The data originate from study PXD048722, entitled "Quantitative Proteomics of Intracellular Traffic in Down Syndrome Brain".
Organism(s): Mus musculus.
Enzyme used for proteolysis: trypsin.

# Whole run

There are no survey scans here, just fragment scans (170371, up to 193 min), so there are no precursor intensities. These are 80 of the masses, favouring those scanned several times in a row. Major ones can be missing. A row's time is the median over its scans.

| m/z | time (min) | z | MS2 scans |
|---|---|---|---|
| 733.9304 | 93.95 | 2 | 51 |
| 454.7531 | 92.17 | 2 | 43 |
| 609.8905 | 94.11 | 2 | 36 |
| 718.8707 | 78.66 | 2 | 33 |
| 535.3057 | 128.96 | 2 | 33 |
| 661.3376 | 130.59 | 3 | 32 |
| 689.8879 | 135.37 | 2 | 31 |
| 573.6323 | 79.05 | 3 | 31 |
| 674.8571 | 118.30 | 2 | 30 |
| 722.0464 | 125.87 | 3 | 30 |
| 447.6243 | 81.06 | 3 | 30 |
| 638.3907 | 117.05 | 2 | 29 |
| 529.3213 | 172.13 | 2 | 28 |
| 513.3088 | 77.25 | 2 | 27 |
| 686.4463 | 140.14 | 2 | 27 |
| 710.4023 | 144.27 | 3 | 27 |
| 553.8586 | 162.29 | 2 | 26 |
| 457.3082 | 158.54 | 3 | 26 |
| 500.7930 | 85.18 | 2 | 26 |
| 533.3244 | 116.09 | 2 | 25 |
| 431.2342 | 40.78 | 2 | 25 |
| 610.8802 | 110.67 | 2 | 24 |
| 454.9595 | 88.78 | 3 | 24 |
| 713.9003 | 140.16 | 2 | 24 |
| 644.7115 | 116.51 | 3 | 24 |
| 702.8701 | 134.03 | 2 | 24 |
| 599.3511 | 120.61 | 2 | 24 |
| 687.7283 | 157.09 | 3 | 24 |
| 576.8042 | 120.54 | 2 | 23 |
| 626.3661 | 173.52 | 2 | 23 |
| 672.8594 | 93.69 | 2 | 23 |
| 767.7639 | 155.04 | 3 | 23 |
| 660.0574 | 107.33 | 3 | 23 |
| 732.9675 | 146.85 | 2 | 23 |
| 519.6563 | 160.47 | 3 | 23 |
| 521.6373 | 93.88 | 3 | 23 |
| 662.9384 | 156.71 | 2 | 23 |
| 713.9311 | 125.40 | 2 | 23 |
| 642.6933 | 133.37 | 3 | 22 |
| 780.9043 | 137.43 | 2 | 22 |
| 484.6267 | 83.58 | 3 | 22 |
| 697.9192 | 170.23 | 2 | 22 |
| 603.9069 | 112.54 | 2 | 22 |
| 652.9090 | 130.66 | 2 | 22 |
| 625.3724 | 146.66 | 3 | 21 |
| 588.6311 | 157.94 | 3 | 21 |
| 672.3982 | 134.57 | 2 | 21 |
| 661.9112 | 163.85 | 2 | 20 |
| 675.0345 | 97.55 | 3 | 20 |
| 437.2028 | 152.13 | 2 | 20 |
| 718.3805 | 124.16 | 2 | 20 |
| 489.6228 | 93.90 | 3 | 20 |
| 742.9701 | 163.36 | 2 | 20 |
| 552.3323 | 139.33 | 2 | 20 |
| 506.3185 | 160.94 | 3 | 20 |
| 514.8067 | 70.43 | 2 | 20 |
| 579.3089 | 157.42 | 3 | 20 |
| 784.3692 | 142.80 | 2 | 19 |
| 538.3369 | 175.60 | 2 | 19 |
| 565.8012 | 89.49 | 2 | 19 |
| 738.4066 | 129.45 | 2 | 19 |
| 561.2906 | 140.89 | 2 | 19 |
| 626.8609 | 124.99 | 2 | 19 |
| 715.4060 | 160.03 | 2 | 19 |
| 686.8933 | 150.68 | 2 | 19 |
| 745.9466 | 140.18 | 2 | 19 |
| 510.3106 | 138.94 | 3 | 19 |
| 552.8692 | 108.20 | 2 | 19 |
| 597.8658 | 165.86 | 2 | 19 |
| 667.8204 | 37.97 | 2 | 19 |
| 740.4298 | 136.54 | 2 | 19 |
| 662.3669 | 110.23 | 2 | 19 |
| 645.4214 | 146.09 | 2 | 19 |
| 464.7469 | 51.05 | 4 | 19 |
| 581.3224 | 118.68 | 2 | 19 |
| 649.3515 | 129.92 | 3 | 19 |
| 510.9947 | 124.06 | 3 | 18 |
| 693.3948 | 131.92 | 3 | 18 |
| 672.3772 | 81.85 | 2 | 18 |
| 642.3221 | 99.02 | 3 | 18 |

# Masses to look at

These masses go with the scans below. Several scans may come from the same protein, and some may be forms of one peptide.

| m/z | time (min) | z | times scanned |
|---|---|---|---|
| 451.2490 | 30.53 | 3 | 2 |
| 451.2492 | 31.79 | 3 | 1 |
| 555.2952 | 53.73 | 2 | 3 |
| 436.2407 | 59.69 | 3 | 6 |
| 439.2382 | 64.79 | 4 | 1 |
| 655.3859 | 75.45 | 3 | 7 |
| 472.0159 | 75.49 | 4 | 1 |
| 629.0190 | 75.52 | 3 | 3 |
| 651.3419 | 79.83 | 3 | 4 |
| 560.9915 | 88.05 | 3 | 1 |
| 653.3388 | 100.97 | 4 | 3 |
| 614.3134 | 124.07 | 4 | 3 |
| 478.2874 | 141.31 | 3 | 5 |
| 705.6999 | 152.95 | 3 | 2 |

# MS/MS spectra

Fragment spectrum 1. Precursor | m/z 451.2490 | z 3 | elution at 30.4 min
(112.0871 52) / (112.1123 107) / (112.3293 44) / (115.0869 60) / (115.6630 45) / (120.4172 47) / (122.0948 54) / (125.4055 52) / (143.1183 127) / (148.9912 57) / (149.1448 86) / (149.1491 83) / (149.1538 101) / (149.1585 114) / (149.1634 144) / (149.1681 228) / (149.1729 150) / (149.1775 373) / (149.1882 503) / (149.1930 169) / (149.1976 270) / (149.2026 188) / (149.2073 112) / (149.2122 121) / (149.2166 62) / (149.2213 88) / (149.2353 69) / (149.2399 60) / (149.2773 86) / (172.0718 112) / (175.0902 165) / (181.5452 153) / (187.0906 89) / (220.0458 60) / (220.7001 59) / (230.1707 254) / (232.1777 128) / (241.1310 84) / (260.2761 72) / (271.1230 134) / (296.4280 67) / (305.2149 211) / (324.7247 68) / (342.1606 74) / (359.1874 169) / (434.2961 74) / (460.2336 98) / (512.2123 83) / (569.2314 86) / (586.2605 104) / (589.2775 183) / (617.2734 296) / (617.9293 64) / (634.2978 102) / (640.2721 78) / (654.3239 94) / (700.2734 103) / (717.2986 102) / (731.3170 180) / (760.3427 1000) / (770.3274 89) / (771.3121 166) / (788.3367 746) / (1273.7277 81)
Candidate: AMREENGLK[+304.2071]
Certainty: probable, 95%
Alternatives: none in contention
From: Glutamine synthetase (Glul, P15105)
Interpreted peaks:
112.0871 R-NH3 immonium
175.0902 a(2)
305.2149 tag ion
342.1606 b(3)-NH3
359.1874 b(3)
434.2961 y(1)-NH3
589.2775 a(5)
617.2734 b(5)
731.3170 b(6)
760.3427 a(7)
770.3274 b(7)-H2O
771.3121 b(7)-NH3
788.3367 b(7)

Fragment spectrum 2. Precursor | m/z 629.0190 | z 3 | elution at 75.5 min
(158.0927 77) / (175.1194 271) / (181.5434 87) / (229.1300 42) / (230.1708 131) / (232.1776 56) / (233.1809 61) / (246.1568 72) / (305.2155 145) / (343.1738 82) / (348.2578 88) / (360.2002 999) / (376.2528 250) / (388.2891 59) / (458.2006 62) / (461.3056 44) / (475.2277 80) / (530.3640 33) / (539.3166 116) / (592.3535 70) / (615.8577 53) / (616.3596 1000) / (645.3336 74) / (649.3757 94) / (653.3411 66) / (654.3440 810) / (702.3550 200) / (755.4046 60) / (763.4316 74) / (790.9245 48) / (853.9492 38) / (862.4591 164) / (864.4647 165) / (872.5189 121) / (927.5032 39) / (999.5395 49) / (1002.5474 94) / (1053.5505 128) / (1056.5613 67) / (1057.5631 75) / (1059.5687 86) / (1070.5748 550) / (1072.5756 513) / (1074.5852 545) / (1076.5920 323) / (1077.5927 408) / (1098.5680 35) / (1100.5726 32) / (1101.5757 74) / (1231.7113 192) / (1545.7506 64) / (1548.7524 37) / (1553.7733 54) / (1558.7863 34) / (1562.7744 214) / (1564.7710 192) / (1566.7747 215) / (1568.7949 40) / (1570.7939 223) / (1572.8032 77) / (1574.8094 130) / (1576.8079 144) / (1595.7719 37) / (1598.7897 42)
Candidate: [+304.2071]-AYDPK[+304.2071]GGLDNAR
Certainty: confident, 99%
Alternatives: none in contention
From: Glutamine synthetase (Glul, P15105)
Interpreted peaks:
158.0927 y(1)-NH3
175.1194 y(1)
229.1300 y(2)-NH3
246.1568 y(2)
305.2155 tag ion
343.1738 y(3)-NH3
348.2578 a(1)
360.2002 y(3)
376.2528 b(1)
458.2006 y(4)-NH3
475.2277 y(4)
530.3640 int PK[+304.2071]
539.3166 b(2)
592.3535 b(5)²⁺
616.3596 y(9)²⁺
645.3336 y(6)
649.3757 b(7)²⁺
654.3440 b(3)
702.3550 y(7)
755.4046 y(11)²⁺
763.4316 b(9)²⁺
872.5189 int PK[+304.2071]GGLD
1231.7113 y(9)

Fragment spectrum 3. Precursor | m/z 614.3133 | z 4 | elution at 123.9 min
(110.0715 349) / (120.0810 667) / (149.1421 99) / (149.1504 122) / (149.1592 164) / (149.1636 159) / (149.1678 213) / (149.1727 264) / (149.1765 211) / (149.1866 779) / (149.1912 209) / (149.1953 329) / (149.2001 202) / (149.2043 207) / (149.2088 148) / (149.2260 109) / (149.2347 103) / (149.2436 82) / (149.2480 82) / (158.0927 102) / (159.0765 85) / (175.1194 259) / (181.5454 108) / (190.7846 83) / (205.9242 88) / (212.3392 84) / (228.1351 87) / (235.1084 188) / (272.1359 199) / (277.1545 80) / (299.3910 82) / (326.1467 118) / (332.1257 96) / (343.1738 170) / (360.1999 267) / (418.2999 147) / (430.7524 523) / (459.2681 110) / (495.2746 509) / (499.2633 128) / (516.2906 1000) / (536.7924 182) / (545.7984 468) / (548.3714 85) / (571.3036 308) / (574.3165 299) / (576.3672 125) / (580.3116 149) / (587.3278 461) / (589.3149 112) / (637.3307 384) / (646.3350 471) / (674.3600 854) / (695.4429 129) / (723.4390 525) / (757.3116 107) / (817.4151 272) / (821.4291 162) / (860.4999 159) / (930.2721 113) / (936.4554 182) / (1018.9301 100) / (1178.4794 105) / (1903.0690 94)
Candidate: [+304.2071]-LTGFHETSNINDFSAGVANR
Certainty: confident, 99%
Alternatives: none in contention
From: Glutamine synthetase (Glul, P15105)
Interpreted peaks:
110.0715 H immonium
120.0810 F immonium
158.0927 y(1)-NH3
159.0765 int TG
175.1194 y(1)
228.1351 int NI
235.1084 int FS
272.1359 y(2)-NH3
343.1738 y(3)-NH3
360.1999 y(3)
418.2999 b(1)
430.7524 b(5)²⁺
459.2681 y(4)
495.2746 b(6)²⁺
499.2633 y(5)-NH3
516.2906 y(5)
536.7924 b(7)-H2O²⁺
545.7984 b(7)²⁺
548.3714 a(3)
576.3672 b(3)
580.3116 b(8)-H2O²⁺
587.3278 y(6)
589.3149 b(8)²⁺
637.3307 b(9)-H2O²⁺
646.3350 b(9)²⁺
674.3600 y(7)
695.4429 a(4)
723.4390 b(4)
817.4151 b(12)²⁺
821.4291 y(8)
860.4999 b(5)
936.4554 y(9)

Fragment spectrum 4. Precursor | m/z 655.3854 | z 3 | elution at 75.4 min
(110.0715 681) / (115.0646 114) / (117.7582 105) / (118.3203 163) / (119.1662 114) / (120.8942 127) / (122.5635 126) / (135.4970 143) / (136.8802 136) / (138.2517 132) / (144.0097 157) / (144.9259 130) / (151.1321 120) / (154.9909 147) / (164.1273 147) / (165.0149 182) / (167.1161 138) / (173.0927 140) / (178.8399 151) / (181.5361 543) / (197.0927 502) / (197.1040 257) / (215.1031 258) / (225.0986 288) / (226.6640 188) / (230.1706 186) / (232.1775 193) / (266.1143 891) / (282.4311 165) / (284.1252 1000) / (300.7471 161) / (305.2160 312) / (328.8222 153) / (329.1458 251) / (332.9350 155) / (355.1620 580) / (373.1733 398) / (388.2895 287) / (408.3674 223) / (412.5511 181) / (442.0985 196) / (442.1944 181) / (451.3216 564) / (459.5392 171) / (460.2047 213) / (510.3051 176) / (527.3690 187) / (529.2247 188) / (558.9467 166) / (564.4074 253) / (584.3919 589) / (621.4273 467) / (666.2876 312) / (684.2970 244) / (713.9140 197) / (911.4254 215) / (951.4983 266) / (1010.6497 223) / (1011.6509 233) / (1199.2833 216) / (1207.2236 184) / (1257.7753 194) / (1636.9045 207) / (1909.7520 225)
Candidate: [+42.0106]-ATSASSHLNK[+304.2071]GIK[+304.2071]
Certainty: confident, 99%
Alternatives: none in contention
From: Glutamine synthetase (Glul, P15105)
Interpreted peaks:
110.0715 H immonium
197.0927 b(2)-H2O
197.1040 int SH-CO
215.1031 b(2)
225.0986 int SH
284.1252 b(3)-H2O
305.2160 tag ion
355.1620 b(4)-H2O
373.1733 b(4)
442.1944 b(5)-H2O
451.3216 y(1)
460.2047 b(5)
527.3690 y(4)²⁺
529.2247 b(6)-H2O
564.4074 y(2)
584.3919 y(5)²⁺
621.4273 y(3)
666.2876 b(7)-H2O
684.2970 b(7)
911.4254 b(9)

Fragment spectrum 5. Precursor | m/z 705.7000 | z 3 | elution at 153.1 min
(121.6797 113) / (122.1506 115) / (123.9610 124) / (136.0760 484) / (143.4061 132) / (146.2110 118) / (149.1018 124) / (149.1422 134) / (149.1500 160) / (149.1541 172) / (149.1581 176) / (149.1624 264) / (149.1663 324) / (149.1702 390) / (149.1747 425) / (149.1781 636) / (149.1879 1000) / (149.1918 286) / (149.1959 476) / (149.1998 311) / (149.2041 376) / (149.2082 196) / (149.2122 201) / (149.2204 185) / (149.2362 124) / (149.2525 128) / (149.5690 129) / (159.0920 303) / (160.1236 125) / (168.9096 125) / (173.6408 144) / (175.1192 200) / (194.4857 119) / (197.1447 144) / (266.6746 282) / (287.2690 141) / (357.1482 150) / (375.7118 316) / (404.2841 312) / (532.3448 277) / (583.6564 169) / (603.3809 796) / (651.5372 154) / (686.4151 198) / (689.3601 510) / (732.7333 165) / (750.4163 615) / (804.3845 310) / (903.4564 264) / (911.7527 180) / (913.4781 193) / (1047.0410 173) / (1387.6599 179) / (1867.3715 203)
Candidate: [+304.2071]-VQAM[+15.9949]YIWVDGTGEGLR
Certainty: confident, 99%
Alternatives: none in contention
From: Glutamine synthetase (Glul, P15105)
Interpreted peaks:
136.0760 Y immonium
159.0920 W immonium
175.1192 y(1)
404.2841 b(1)
532.3448 b(2)
603.3809 b(3)
686.4151 b(4)-CH4SO
689.3601 y(7)
750.4163 b(4)
804.3845 y(8)
903.4564 y(9)
913.4781 b(5)

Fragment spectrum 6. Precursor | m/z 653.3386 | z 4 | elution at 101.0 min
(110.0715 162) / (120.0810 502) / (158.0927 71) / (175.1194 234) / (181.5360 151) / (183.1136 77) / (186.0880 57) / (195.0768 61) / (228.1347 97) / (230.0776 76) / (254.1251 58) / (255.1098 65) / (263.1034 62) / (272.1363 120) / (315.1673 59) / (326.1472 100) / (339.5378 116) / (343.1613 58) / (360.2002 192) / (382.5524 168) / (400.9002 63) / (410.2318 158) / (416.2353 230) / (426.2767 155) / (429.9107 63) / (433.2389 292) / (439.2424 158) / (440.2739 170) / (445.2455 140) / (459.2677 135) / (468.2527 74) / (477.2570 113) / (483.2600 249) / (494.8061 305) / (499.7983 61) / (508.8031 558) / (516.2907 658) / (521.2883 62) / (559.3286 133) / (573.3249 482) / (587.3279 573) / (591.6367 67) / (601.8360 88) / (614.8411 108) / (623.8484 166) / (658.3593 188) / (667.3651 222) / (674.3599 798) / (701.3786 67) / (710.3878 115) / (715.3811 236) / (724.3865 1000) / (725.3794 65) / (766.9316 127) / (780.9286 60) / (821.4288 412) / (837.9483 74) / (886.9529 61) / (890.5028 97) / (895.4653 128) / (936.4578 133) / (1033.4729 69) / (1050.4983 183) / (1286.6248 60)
Compared with scan 3, the neutral mass is about 156.10 Da heavier. Shared peaks include scan 3's y(1), y(3), y(4), y(5), y(6), y(7), y(8) and y(9). Moved by the same mass, divided by the ion's charge: that scan's b(5)²⁺ to 508.8031 (b(6)²⁺ here), b(6)²⁺ to 573.3249 (b(7)²⁺ here), b(7)²⁺ to 623.8484 (b(8)²⁺ here), b(8)²⁺ to 667.3651 (b(9)²⁺ here), b(9)²⁺ to 724.3865 (b(10)²⁺ here).
Candidate: [+304.2071]-RLTGFHETSNINDFSAGVANR
Certainty: confident, 99%
Alternatives: none in contention
From: Glutamine synthetase (Glul, P15105)
Interpreted peaks:
110.0715 H immonium
120.0810 F immonium
158.0927 y(1)-NH3
175.1194 y(1)
186.0880 int AN
228.1347 int NI
230.0776 int ND
263.1034 int DF
272.1363 y(2)-NH3
315.1673 int SNI
339.5378 b(6)³⁺
343.1613 int IND
360.2002 y(3)
382.5524 b(7)³⁺
416.2353 b(8)³⁺
440.2739 b(5)²⁺
445.2455 b(9)³⁺
459.2677 y(4)
483.2600 b(10)³⁺
499.7983 b(6)-H2O²⁺
508.8031 b(6)²⁺
516.2907 y(5)
573.3249 b(7)²⁺
587.3279 y(6)
614.8411 b(8)-H2O²⁺
623.8484 b(8)²⁺
658.3593 b(9)-H2O²⁺
667.3651 b(9)²⁺
674.3599 y(7)
715.3811 b(10)-H2O²⁺
724.3865 b(10)²⁺
780.9286 b(11)²⁺
821.4288 y(8)
837.9483 b(12)²⁺
886.9529 b(13)-NH3²⁺
895.4653 b(13)²⁺
936.4578 y(9)
1033.4729 y(10)-NH3
1050.4983 y(10)

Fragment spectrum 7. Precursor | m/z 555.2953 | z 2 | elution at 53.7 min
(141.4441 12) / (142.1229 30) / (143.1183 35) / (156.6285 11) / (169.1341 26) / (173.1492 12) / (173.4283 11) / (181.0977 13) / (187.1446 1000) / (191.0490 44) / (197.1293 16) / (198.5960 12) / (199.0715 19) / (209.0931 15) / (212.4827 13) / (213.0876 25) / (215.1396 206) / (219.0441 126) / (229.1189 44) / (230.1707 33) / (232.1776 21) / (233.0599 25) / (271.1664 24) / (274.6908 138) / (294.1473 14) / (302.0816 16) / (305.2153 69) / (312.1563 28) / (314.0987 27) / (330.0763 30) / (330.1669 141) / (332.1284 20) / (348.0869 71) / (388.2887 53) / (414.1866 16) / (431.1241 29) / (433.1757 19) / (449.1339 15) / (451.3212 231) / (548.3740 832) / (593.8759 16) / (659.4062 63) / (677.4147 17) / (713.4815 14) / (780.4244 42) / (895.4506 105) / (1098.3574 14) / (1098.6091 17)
Candidate: TLDCEPK[+304.2071]
Certainty: confident, 98%
Alternatives: none in contention
From: Glutamine synthetase (Glul, P15105)
Interpreted peaks:
187.1446 a(2)
191.0490 int DC-CO
197.1293 b(2)-H2O
215.1396 b(2)
219.0441 int DC
229.1189 int LD
233.0599 int CE
305.2153 tag ion
312.1563 b(3)-H2O
330.0763 int DCE-H2O
330.1669 b(3)
332.1284 int LDC
348.0869 int DCE
433.1757 b(4)
451.3212 y(1)
548.3740 y(2)
659.4062 y(3)-H2O
677.4147 y(3)
780.4244 y(4)
895.4506 y(5)

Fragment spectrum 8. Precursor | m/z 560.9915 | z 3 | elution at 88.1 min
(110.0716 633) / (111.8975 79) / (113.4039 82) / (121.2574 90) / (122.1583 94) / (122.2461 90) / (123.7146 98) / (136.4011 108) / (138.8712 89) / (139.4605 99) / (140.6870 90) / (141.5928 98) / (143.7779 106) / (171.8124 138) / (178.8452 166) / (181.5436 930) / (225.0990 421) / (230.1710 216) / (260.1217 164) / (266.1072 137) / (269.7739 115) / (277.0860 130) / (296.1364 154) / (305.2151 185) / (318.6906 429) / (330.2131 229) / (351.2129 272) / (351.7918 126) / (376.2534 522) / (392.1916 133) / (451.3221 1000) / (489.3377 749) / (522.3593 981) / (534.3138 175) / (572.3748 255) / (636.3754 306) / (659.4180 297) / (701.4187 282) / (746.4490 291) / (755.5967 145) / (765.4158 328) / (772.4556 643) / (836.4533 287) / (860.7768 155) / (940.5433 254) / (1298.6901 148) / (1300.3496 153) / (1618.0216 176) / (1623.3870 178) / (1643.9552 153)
Candidate: [+304.2071]-ALM[+15.9949]EAVSHAK[+304.2071]
Certainty: confident, 99%
Alternatives: none in contention
From: Brefeldin A-inhibited guanine nucleotide-exchange protein 2 (Arfgef2, A2A5R2)
Interpreted peaks:
110.0716 H immonium
225.0990 int SH
277.0860 int M[+15.9949]E
296.1364 int SHA
305.2151 tag ion
330.2131 y(3)²⁺
376.2534 b(1)
451.3221 y(1)
489.3377 b(2)
522.3593 y(2)
572.3748 b(3)-CH4SO
636.3754 b(3)
659.4180 y(3)
701.4187 b(4)-CH4SO
746.4490 y(4)
765.4158 b(4)
772.4556 b(5)-CH4SO
836.4533 b(5)

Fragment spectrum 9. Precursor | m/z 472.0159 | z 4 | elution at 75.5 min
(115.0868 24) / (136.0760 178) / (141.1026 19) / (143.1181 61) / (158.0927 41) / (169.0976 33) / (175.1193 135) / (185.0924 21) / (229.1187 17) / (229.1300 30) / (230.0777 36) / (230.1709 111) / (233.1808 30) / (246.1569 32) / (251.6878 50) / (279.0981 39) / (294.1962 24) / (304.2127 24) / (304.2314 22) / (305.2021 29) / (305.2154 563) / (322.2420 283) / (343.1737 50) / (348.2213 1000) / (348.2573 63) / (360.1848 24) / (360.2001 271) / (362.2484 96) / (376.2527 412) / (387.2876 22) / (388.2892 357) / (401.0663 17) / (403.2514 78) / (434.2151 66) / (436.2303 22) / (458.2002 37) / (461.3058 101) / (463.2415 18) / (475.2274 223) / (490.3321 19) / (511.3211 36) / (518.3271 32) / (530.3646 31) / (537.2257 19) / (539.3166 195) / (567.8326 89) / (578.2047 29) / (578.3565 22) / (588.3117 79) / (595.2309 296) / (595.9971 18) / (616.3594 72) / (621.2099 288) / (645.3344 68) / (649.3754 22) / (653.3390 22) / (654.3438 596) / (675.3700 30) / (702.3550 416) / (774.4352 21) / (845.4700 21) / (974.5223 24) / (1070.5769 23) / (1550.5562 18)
Same neutral mass as scan 2, at another charge and at about the same time. The peaks in common include scan 2's b(7)²⁺, y(1), y(2), y(3), y(4), y(6), y(7) and y(9)²⁺.
Candidate: [+304.2071]-AYDPK[+304.2071]GGLDNAR
Certainty: confident, 99%
Alternatives: none in contention
From: Glutamine synthetase (Glul, P15105)
Interpreted peaks:
136.0760 Y immonium
158.0927 y(1)-NH3
175.1193 y(1)
229.1187 int LD
229.1300 y(2)-NH3
230.0777 int DN
246.1569 y(2)
279.0981 int YD
305.2154 tag ion
343.1737 y(3)-NH3
348.2573 a(1)
360.2001 y(3)
376.2527 b(1)
458.2002 y(4)-NH3
475.2274 y(4)
490.3321 int K[+304.2071]G
511.3211 a(2)
530.3646 int PK[+304.2071]
539.3166 b(2)
567.8326 y(8)²⁺
588.3117 y(5)
616.3594 y(9)²⁺
645.3344 y(6)
649.3754 b(7)²⁺
654.3438 b(3)
702.3550 y(7)

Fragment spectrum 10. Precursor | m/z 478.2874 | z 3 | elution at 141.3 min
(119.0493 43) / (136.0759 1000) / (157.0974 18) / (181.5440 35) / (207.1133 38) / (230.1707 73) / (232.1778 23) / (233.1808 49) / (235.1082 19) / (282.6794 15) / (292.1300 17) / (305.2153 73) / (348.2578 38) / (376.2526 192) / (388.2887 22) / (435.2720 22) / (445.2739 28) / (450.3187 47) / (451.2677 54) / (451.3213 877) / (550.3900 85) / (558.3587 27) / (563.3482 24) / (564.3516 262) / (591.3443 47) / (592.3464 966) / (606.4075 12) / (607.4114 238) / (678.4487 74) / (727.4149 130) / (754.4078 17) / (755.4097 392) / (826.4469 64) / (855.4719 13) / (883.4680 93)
Candidate: [+304.2071]-ACLYAGVK[+304.2071]
Certainty: confident, 99%
Alternatives: none in contention
From: Glutamine synthetase (Glul, P15105)
Interpreted peaks:
136.0759 Y immonium
157.0974 int GV
207.1133 int YA-CO
235.1082 int YA
292.1300 int YAG
305.2153 tag ion
348.2578 a(1)
376.2526 b(1)
451.2677 a(2)
451.3213 y(1)
550.3900 y(2)
564.3516 a(3)
592.3464 b(3)
607.4114 y(3)
678.4487 y(4)
727.4149 a(4)
755.4097 b(4)
826.4469 b(5)
855.4719 a(6)
883.4680 b(6)

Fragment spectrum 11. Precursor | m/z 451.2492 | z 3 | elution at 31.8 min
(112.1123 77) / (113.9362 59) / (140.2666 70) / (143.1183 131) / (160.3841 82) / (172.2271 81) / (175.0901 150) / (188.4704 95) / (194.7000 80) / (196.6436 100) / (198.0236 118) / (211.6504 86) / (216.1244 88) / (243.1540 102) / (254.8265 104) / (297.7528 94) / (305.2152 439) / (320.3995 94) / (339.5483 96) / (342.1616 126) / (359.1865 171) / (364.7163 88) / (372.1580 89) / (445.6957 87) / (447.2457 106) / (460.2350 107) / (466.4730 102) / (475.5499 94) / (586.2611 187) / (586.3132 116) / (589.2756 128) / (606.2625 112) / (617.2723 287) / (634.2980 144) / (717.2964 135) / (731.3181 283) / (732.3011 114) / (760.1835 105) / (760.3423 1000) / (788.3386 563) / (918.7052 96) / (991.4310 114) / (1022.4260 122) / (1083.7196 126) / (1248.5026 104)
Same precursor as scan 1. The peaks in common include that scan's b(3), b(5), b(6) and b(7).
Candidate: AMREENGLK[+304.2071]
Certainty: probable, 95%
Alternatives: none in contention
From: Glutamine synthetase (Glul, P15105)
Interpreted peaks:
175.0901 a(2)
305.2152 tag ion
342.1616 b(3)-NH3
359.1865 b(3)
589.2756 a(5)
617.2723 b(5)
731.3181 b(6)
760.3423 a(7)
788.3386 b(7)

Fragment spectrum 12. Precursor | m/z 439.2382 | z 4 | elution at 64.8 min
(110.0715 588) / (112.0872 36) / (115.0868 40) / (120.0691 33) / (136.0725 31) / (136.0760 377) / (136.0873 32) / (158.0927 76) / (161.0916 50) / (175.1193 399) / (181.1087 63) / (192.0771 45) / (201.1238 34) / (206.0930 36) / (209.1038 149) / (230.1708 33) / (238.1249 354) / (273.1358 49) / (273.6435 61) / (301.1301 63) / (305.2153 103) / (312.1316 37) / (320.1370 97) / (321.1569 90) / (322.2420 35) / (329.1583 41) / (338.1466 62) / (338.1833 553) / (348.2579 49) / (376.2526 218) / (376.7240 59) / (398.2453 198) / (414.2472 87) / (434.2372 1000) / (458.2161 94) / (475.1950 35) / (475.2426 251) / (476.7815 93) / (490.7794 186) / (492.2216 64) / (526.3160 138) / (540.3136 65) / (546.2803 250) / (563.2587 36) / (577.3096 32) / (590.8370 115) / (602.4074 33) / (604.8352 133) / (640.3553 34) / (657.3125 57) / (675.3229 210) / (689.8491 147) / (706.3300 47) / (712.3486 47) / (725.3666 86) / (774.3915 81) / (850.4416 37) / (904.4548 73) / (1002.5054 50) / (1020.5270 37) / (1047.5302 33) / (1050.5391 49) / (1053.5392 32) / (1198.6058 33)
Candidate: [+304.2071]-AYGRDIVEAHYR
Certainty: confident, 99%
Alternatives: none in contention
From: Glutamine synthetase (Glul, P15105)
Interpreted peaks:
110.0715 H immonium
112.0872 R-NH3 immonium
136.0760 Y immonium
158.0927 y(1)-NH3
175.1193 y(1)
181.1087 int AH-CO
209.1038 int AH
238.1249 y(3)²⁺
273.1358 int HY-CO
273.6435 y(4)²⁺
301.1301 int HY
305.2153 tag ion
320.1370 int EAH-H2O
321.1569 y(2)-NH3
329.1583 y(5)-H2O²⁺
338.1466 int EAH
338.1833 y(2)
348.2579 a(1)
376.2526 b(1)
376.7240 b(4)²⁺
434.2372 b(5)²⁺
458.2161 y(3)-NH3
475.2426 y(3)
490.7794 b(6)²⁺
492.2216 int YGRD
540.3136 b(7)²⁺
546.2803 y(4)
604.8352 b(8)²⁺
640.3553 b(9)²⁺
657.3125 y(5)-H2O
675.3229 y(5)
689.8491 y(11)²⁺
774.3915 y(6)
850.4416 b(5)-NH3
1002.5054 y(8)
1198.6058 y(10)-NH3

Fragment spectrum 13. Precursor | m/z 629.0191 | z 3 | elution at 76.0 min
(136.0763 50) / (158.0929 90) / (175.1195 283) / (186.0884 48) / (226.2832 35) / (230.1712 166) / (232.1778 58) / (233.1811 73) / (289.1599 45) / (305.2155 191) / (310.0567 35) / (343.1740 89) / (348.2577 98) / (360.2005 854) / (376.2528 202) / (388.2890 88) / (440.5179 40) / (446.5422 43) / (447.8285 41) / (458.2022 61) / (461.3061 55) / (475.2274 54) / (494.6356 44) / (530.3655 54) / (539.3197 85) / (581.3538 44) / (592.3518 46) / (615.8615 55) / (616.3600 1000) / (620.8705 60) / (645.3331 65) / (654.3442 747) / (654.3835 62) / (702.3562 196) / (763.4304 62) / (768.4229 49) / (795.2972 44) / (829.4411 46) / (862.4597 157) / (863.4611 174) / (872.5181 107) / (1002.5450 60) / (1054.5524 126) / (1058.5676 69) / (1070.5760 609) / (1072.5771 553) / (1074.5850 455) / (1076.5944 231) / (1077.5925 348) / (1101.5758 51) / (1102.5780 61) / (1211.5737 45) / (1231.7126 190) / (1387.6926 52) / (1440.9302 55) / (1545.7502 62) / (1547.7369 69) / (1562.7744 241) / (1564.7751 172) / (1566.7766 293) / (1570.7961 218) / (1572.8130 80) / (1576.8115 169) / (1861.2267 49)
The same precursor as scan 2. Recurring here: that scan's b(9)²⁺, y(1), y(3), y(4), y(6), y(7), y(9) and y(9)²⁺.
Candidate: [+304.2071]-AYDPK[+304.2071]GGLDNAR
Certainty: confident, 99%
Alternatives: none in contention
From: Glutamine synthetase (Glul, P15105)
Interpreted peaks:
136.0763 Y immonium
158.0929 y(1)-NH3
175.1195 y(1)
186.0884 int NA
305.2155 tag ion
343.1740 y(3)-NH3
348.2577 a(1)
360.2005 y(3)
376.2528 b(1)
458.2022 y(4)-NH3
475.2274 y(4)
530.3655 int PK[+304.2071]
539.3197 b(2)
592.3518 b(5)²⁺
616.3600 y(9)²⁺
620.8705 b(6)²⁺
645.3331 y(6)
654.3442 b(3)
702.3562 y(7)
763.4304 b(9)²⁺
872.5181 int PK[+304.2071]GGLD
1231.7126 y(9)

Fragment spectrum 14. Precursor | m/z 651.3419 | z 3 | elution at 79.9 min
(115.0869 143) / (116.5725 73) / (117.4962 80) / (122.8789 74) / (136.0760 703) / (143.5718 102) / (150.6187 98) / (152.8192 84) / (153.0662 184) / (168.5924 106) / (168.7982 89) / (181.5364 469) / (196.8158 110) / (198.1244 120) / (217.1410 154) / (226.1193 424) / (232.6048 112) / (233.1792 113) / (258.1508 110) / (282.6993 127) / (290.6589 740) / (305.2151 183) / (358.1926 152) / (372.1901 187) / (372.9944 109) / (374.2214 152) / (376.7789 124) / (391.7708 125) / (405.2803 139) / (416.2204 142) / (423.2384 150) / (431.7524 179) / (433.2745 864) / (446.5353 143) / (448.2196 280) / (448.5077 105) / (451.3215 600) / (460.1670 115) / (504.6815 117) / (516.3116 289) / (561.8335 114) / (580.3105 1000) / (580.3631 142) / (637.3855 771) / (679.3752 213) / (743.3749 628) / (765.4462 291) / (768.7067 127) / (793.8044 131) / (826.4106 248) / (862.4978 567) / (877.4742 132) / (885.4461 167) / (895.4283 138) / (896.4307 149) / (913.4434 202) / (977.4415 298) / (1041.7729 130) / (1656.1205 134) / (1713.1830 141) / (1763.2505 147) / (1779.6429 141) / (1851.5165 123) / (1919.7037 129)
Candidate: [+304.2071]-QM[+15.9949]YM[+15.9949]SLPQGEK[+304.2071]
Certainty: confident, 99%
Alternatives: none in contention
From: Glutamine synthetase (Glul, P15105)
Interpreted peaks:
136.0760 Y immonium
198.1244 int PQ-CO
226.1193 int PQ
305.2151 tag ion
374.2214 y(4)-H2O²⁺
405.2803 a(1)
423.2384 y(5)-NH3²⁺
431.7524 y(5)²⁺
433.2745 b(1)
451.3215 y(1)
516.3116 b(2)-CH4SO
580.3105 b(2)
580.3631 y(2)
637.3855 y(3)
679.3752 b(3)-CH4SO
743.3749 b(3)
765.4462 y(4)
826.4106 b(4)-CH4SO
862.4978 y(5)
913.4434 b(5)-CH4SO
977.4415 b(5)

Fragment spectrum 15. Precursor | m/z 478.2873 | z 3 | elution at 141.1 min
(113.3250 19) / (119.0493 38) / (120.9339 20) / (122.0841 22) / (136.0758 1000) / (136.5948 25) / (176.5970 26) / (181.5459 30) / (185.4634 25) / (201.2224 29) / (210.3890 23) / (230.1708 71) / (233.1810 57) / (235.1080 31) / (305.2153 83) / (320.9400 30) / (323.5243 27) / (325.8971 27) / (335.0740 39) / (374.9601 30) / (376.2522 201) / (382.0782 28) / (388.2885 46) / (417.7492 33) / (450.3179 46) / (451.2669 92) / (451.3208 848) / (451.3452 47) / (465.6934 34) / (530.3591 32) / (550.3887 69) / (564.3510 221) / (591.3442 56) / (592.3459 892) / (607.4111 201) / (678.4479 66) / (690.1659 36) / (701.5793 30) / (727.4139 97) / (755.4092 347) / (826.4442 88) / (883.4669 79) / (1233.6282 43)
Same precursor as scan 10 and at about the same time. Shared peaks include scan 10's b(3), b(4), b(5), b(6), y(1), y(2), y(3) and y(4).
Candidate: [+304.2071]-ACLYAGVK[+304.2071]
Certainty: confident, 99%
Alternatives: none in contention
From: Glutamine synthetase (Glul, P15105)
Interpreted peaks:
136.0758 Y immonium
235.1080 int YA
305.2153 tag ion
376.2522 b(1)
451.2669 a(2)
451.3208 y(1)
550.3887 y(2)
564.3510 a(3)
592.3459 b(3)
607.4111 y(3)
678.4479 y(4)
727.4139 a(4)
755.4092 b(4)
826.4442 b(5)
883.4669 b(6)

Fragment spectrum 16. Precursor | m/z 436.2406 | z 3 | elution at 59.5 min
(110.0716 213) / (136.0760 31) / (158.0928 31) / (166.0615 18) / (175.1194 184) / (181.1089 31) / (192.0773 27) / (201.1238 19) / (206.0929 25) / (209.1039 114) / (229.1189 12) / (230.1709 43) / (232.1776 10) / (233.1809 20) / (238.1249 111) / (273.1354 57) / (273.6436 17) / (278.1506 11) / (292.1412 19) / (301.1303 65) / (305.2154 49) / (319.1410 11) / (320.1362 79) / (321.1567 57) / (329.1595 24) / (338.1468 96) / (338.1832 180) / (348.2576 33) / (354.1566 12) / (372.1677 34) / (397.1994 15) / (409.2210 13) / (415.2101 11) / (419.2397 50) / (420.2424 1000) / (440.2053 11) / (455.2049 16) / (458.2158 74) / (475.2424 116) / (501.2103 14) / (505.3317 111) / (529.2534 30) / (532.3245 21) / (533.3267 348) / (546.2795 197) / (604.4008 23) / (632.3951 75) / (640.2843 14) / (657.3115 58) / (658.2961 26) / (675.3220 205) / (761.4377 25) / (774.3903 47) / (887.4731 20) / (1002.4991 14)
Against scan 12, the neutral mass is about 447.22 Da lighter. The peaks in common include that scan's y(1), y(2), y(3), y(3)²⁺, y(4), y(4)²⁺, y(5) and y(6).
Candidate: [+304.2071]-DIVEAHYR
Certainty: confident, 99%
Alternatives: none in contention
From: Glutamine synthetase (Glul, P15105)
Interpreted peaks:
110.0716 H immonium
136.0760 Y immonium
158.0928 y(1)-NH3
175.1194 y(1)
181.1089 int AH-CO
201.1238 int VE-CO
209.1039 int AH
229.1189 int VE
238.1249 y(3)²⁺
273.1354 int HY-CO
273.6436 y(4)²⁺
301.1303 int HY
305.2154 tag ion
320.1362 int EAH-H2O
321.1567 y(2)-NH3
329.1595 y(5)-H2O²⁺
338.1468 int EAH
338.1832 y(2)
372.1677 int AHY
420.2424 b(1)
458.2158 y(3)-NH3
475.2424 y(3)
501.2103 int EAHY
505.3317 a(2)
529.2534 y(4)-NH3
533.3267 b(2)
546.2795 y(4)
604.4008 a(3)
632.3951 b(3)
657.3115 y(5)-H2O
658.2961 y(5)-NH3
675.3220 y(5)
761.4377 b(4)
774.3903 y(6)
887.4731 y(7)

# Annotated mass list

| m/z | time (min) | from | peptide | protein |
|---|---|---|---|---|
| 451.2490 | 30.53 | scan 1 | AMREENGLK[+304.2071] | Glul |
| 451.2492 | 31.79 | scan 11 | AMREENGLK[+304.2071] | Glul |
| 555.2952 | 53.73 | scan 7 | TLDCEPK[+304.2071] | Glul |
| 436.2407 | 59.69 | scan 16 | [+304.2071]-DIVEAHYR | Glul |
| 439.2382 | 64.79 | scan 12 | [+304.2071]-AYGRDIVEAHYR | Glul |
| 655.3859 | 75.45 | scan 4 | [+42.0106]-ATSASSHLNK[+304.2071]GIK[+304.2071] | Glul |
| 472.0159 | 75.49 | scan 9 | [+304.2071]-AYDPK[+304.2071]GGLDNAR | Glul |
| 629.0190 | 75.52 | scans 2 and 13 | [+304.2071]-AYDPK[+304.2071]GGLDNAR | Glul |
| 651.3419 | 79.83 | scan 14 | [+304.2071]-QM[+15.9949]YM[+15.9949]SLPQGEK[+304.2071] | Glul |
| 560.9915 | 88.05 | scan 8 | [+304.2071]-ALM[+15.9949]EAVSHAK[+304.2071] | Arfgef2 |
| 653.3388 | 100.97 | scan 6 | [+304.2071]-RLTGFHETSNINDFSAGVANR | Glul |
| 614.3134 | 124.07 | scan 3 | [+304.2071]-LTGFHETSNINDFSAGVANR | Glul |
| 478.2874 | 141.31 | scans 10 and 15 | [+304.2071]-ACLYAGVK[+304.2071] | Glul |
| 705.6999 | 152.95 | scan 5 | [+304.2071]-VQAM[+15.9949]YIWVDGTGEGLR | Glul |

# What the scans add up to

- Scans 1, 2, 3, 4, 5, 6, 7, 9, 10, 11, 12, 13, 14, 15 and 16: 11 peptides of Glutamine synthetase (Glul, P15105). These scans cover residues 2-41, 46-52, 170-189, 260-268 and 287-319 of its 373 residues.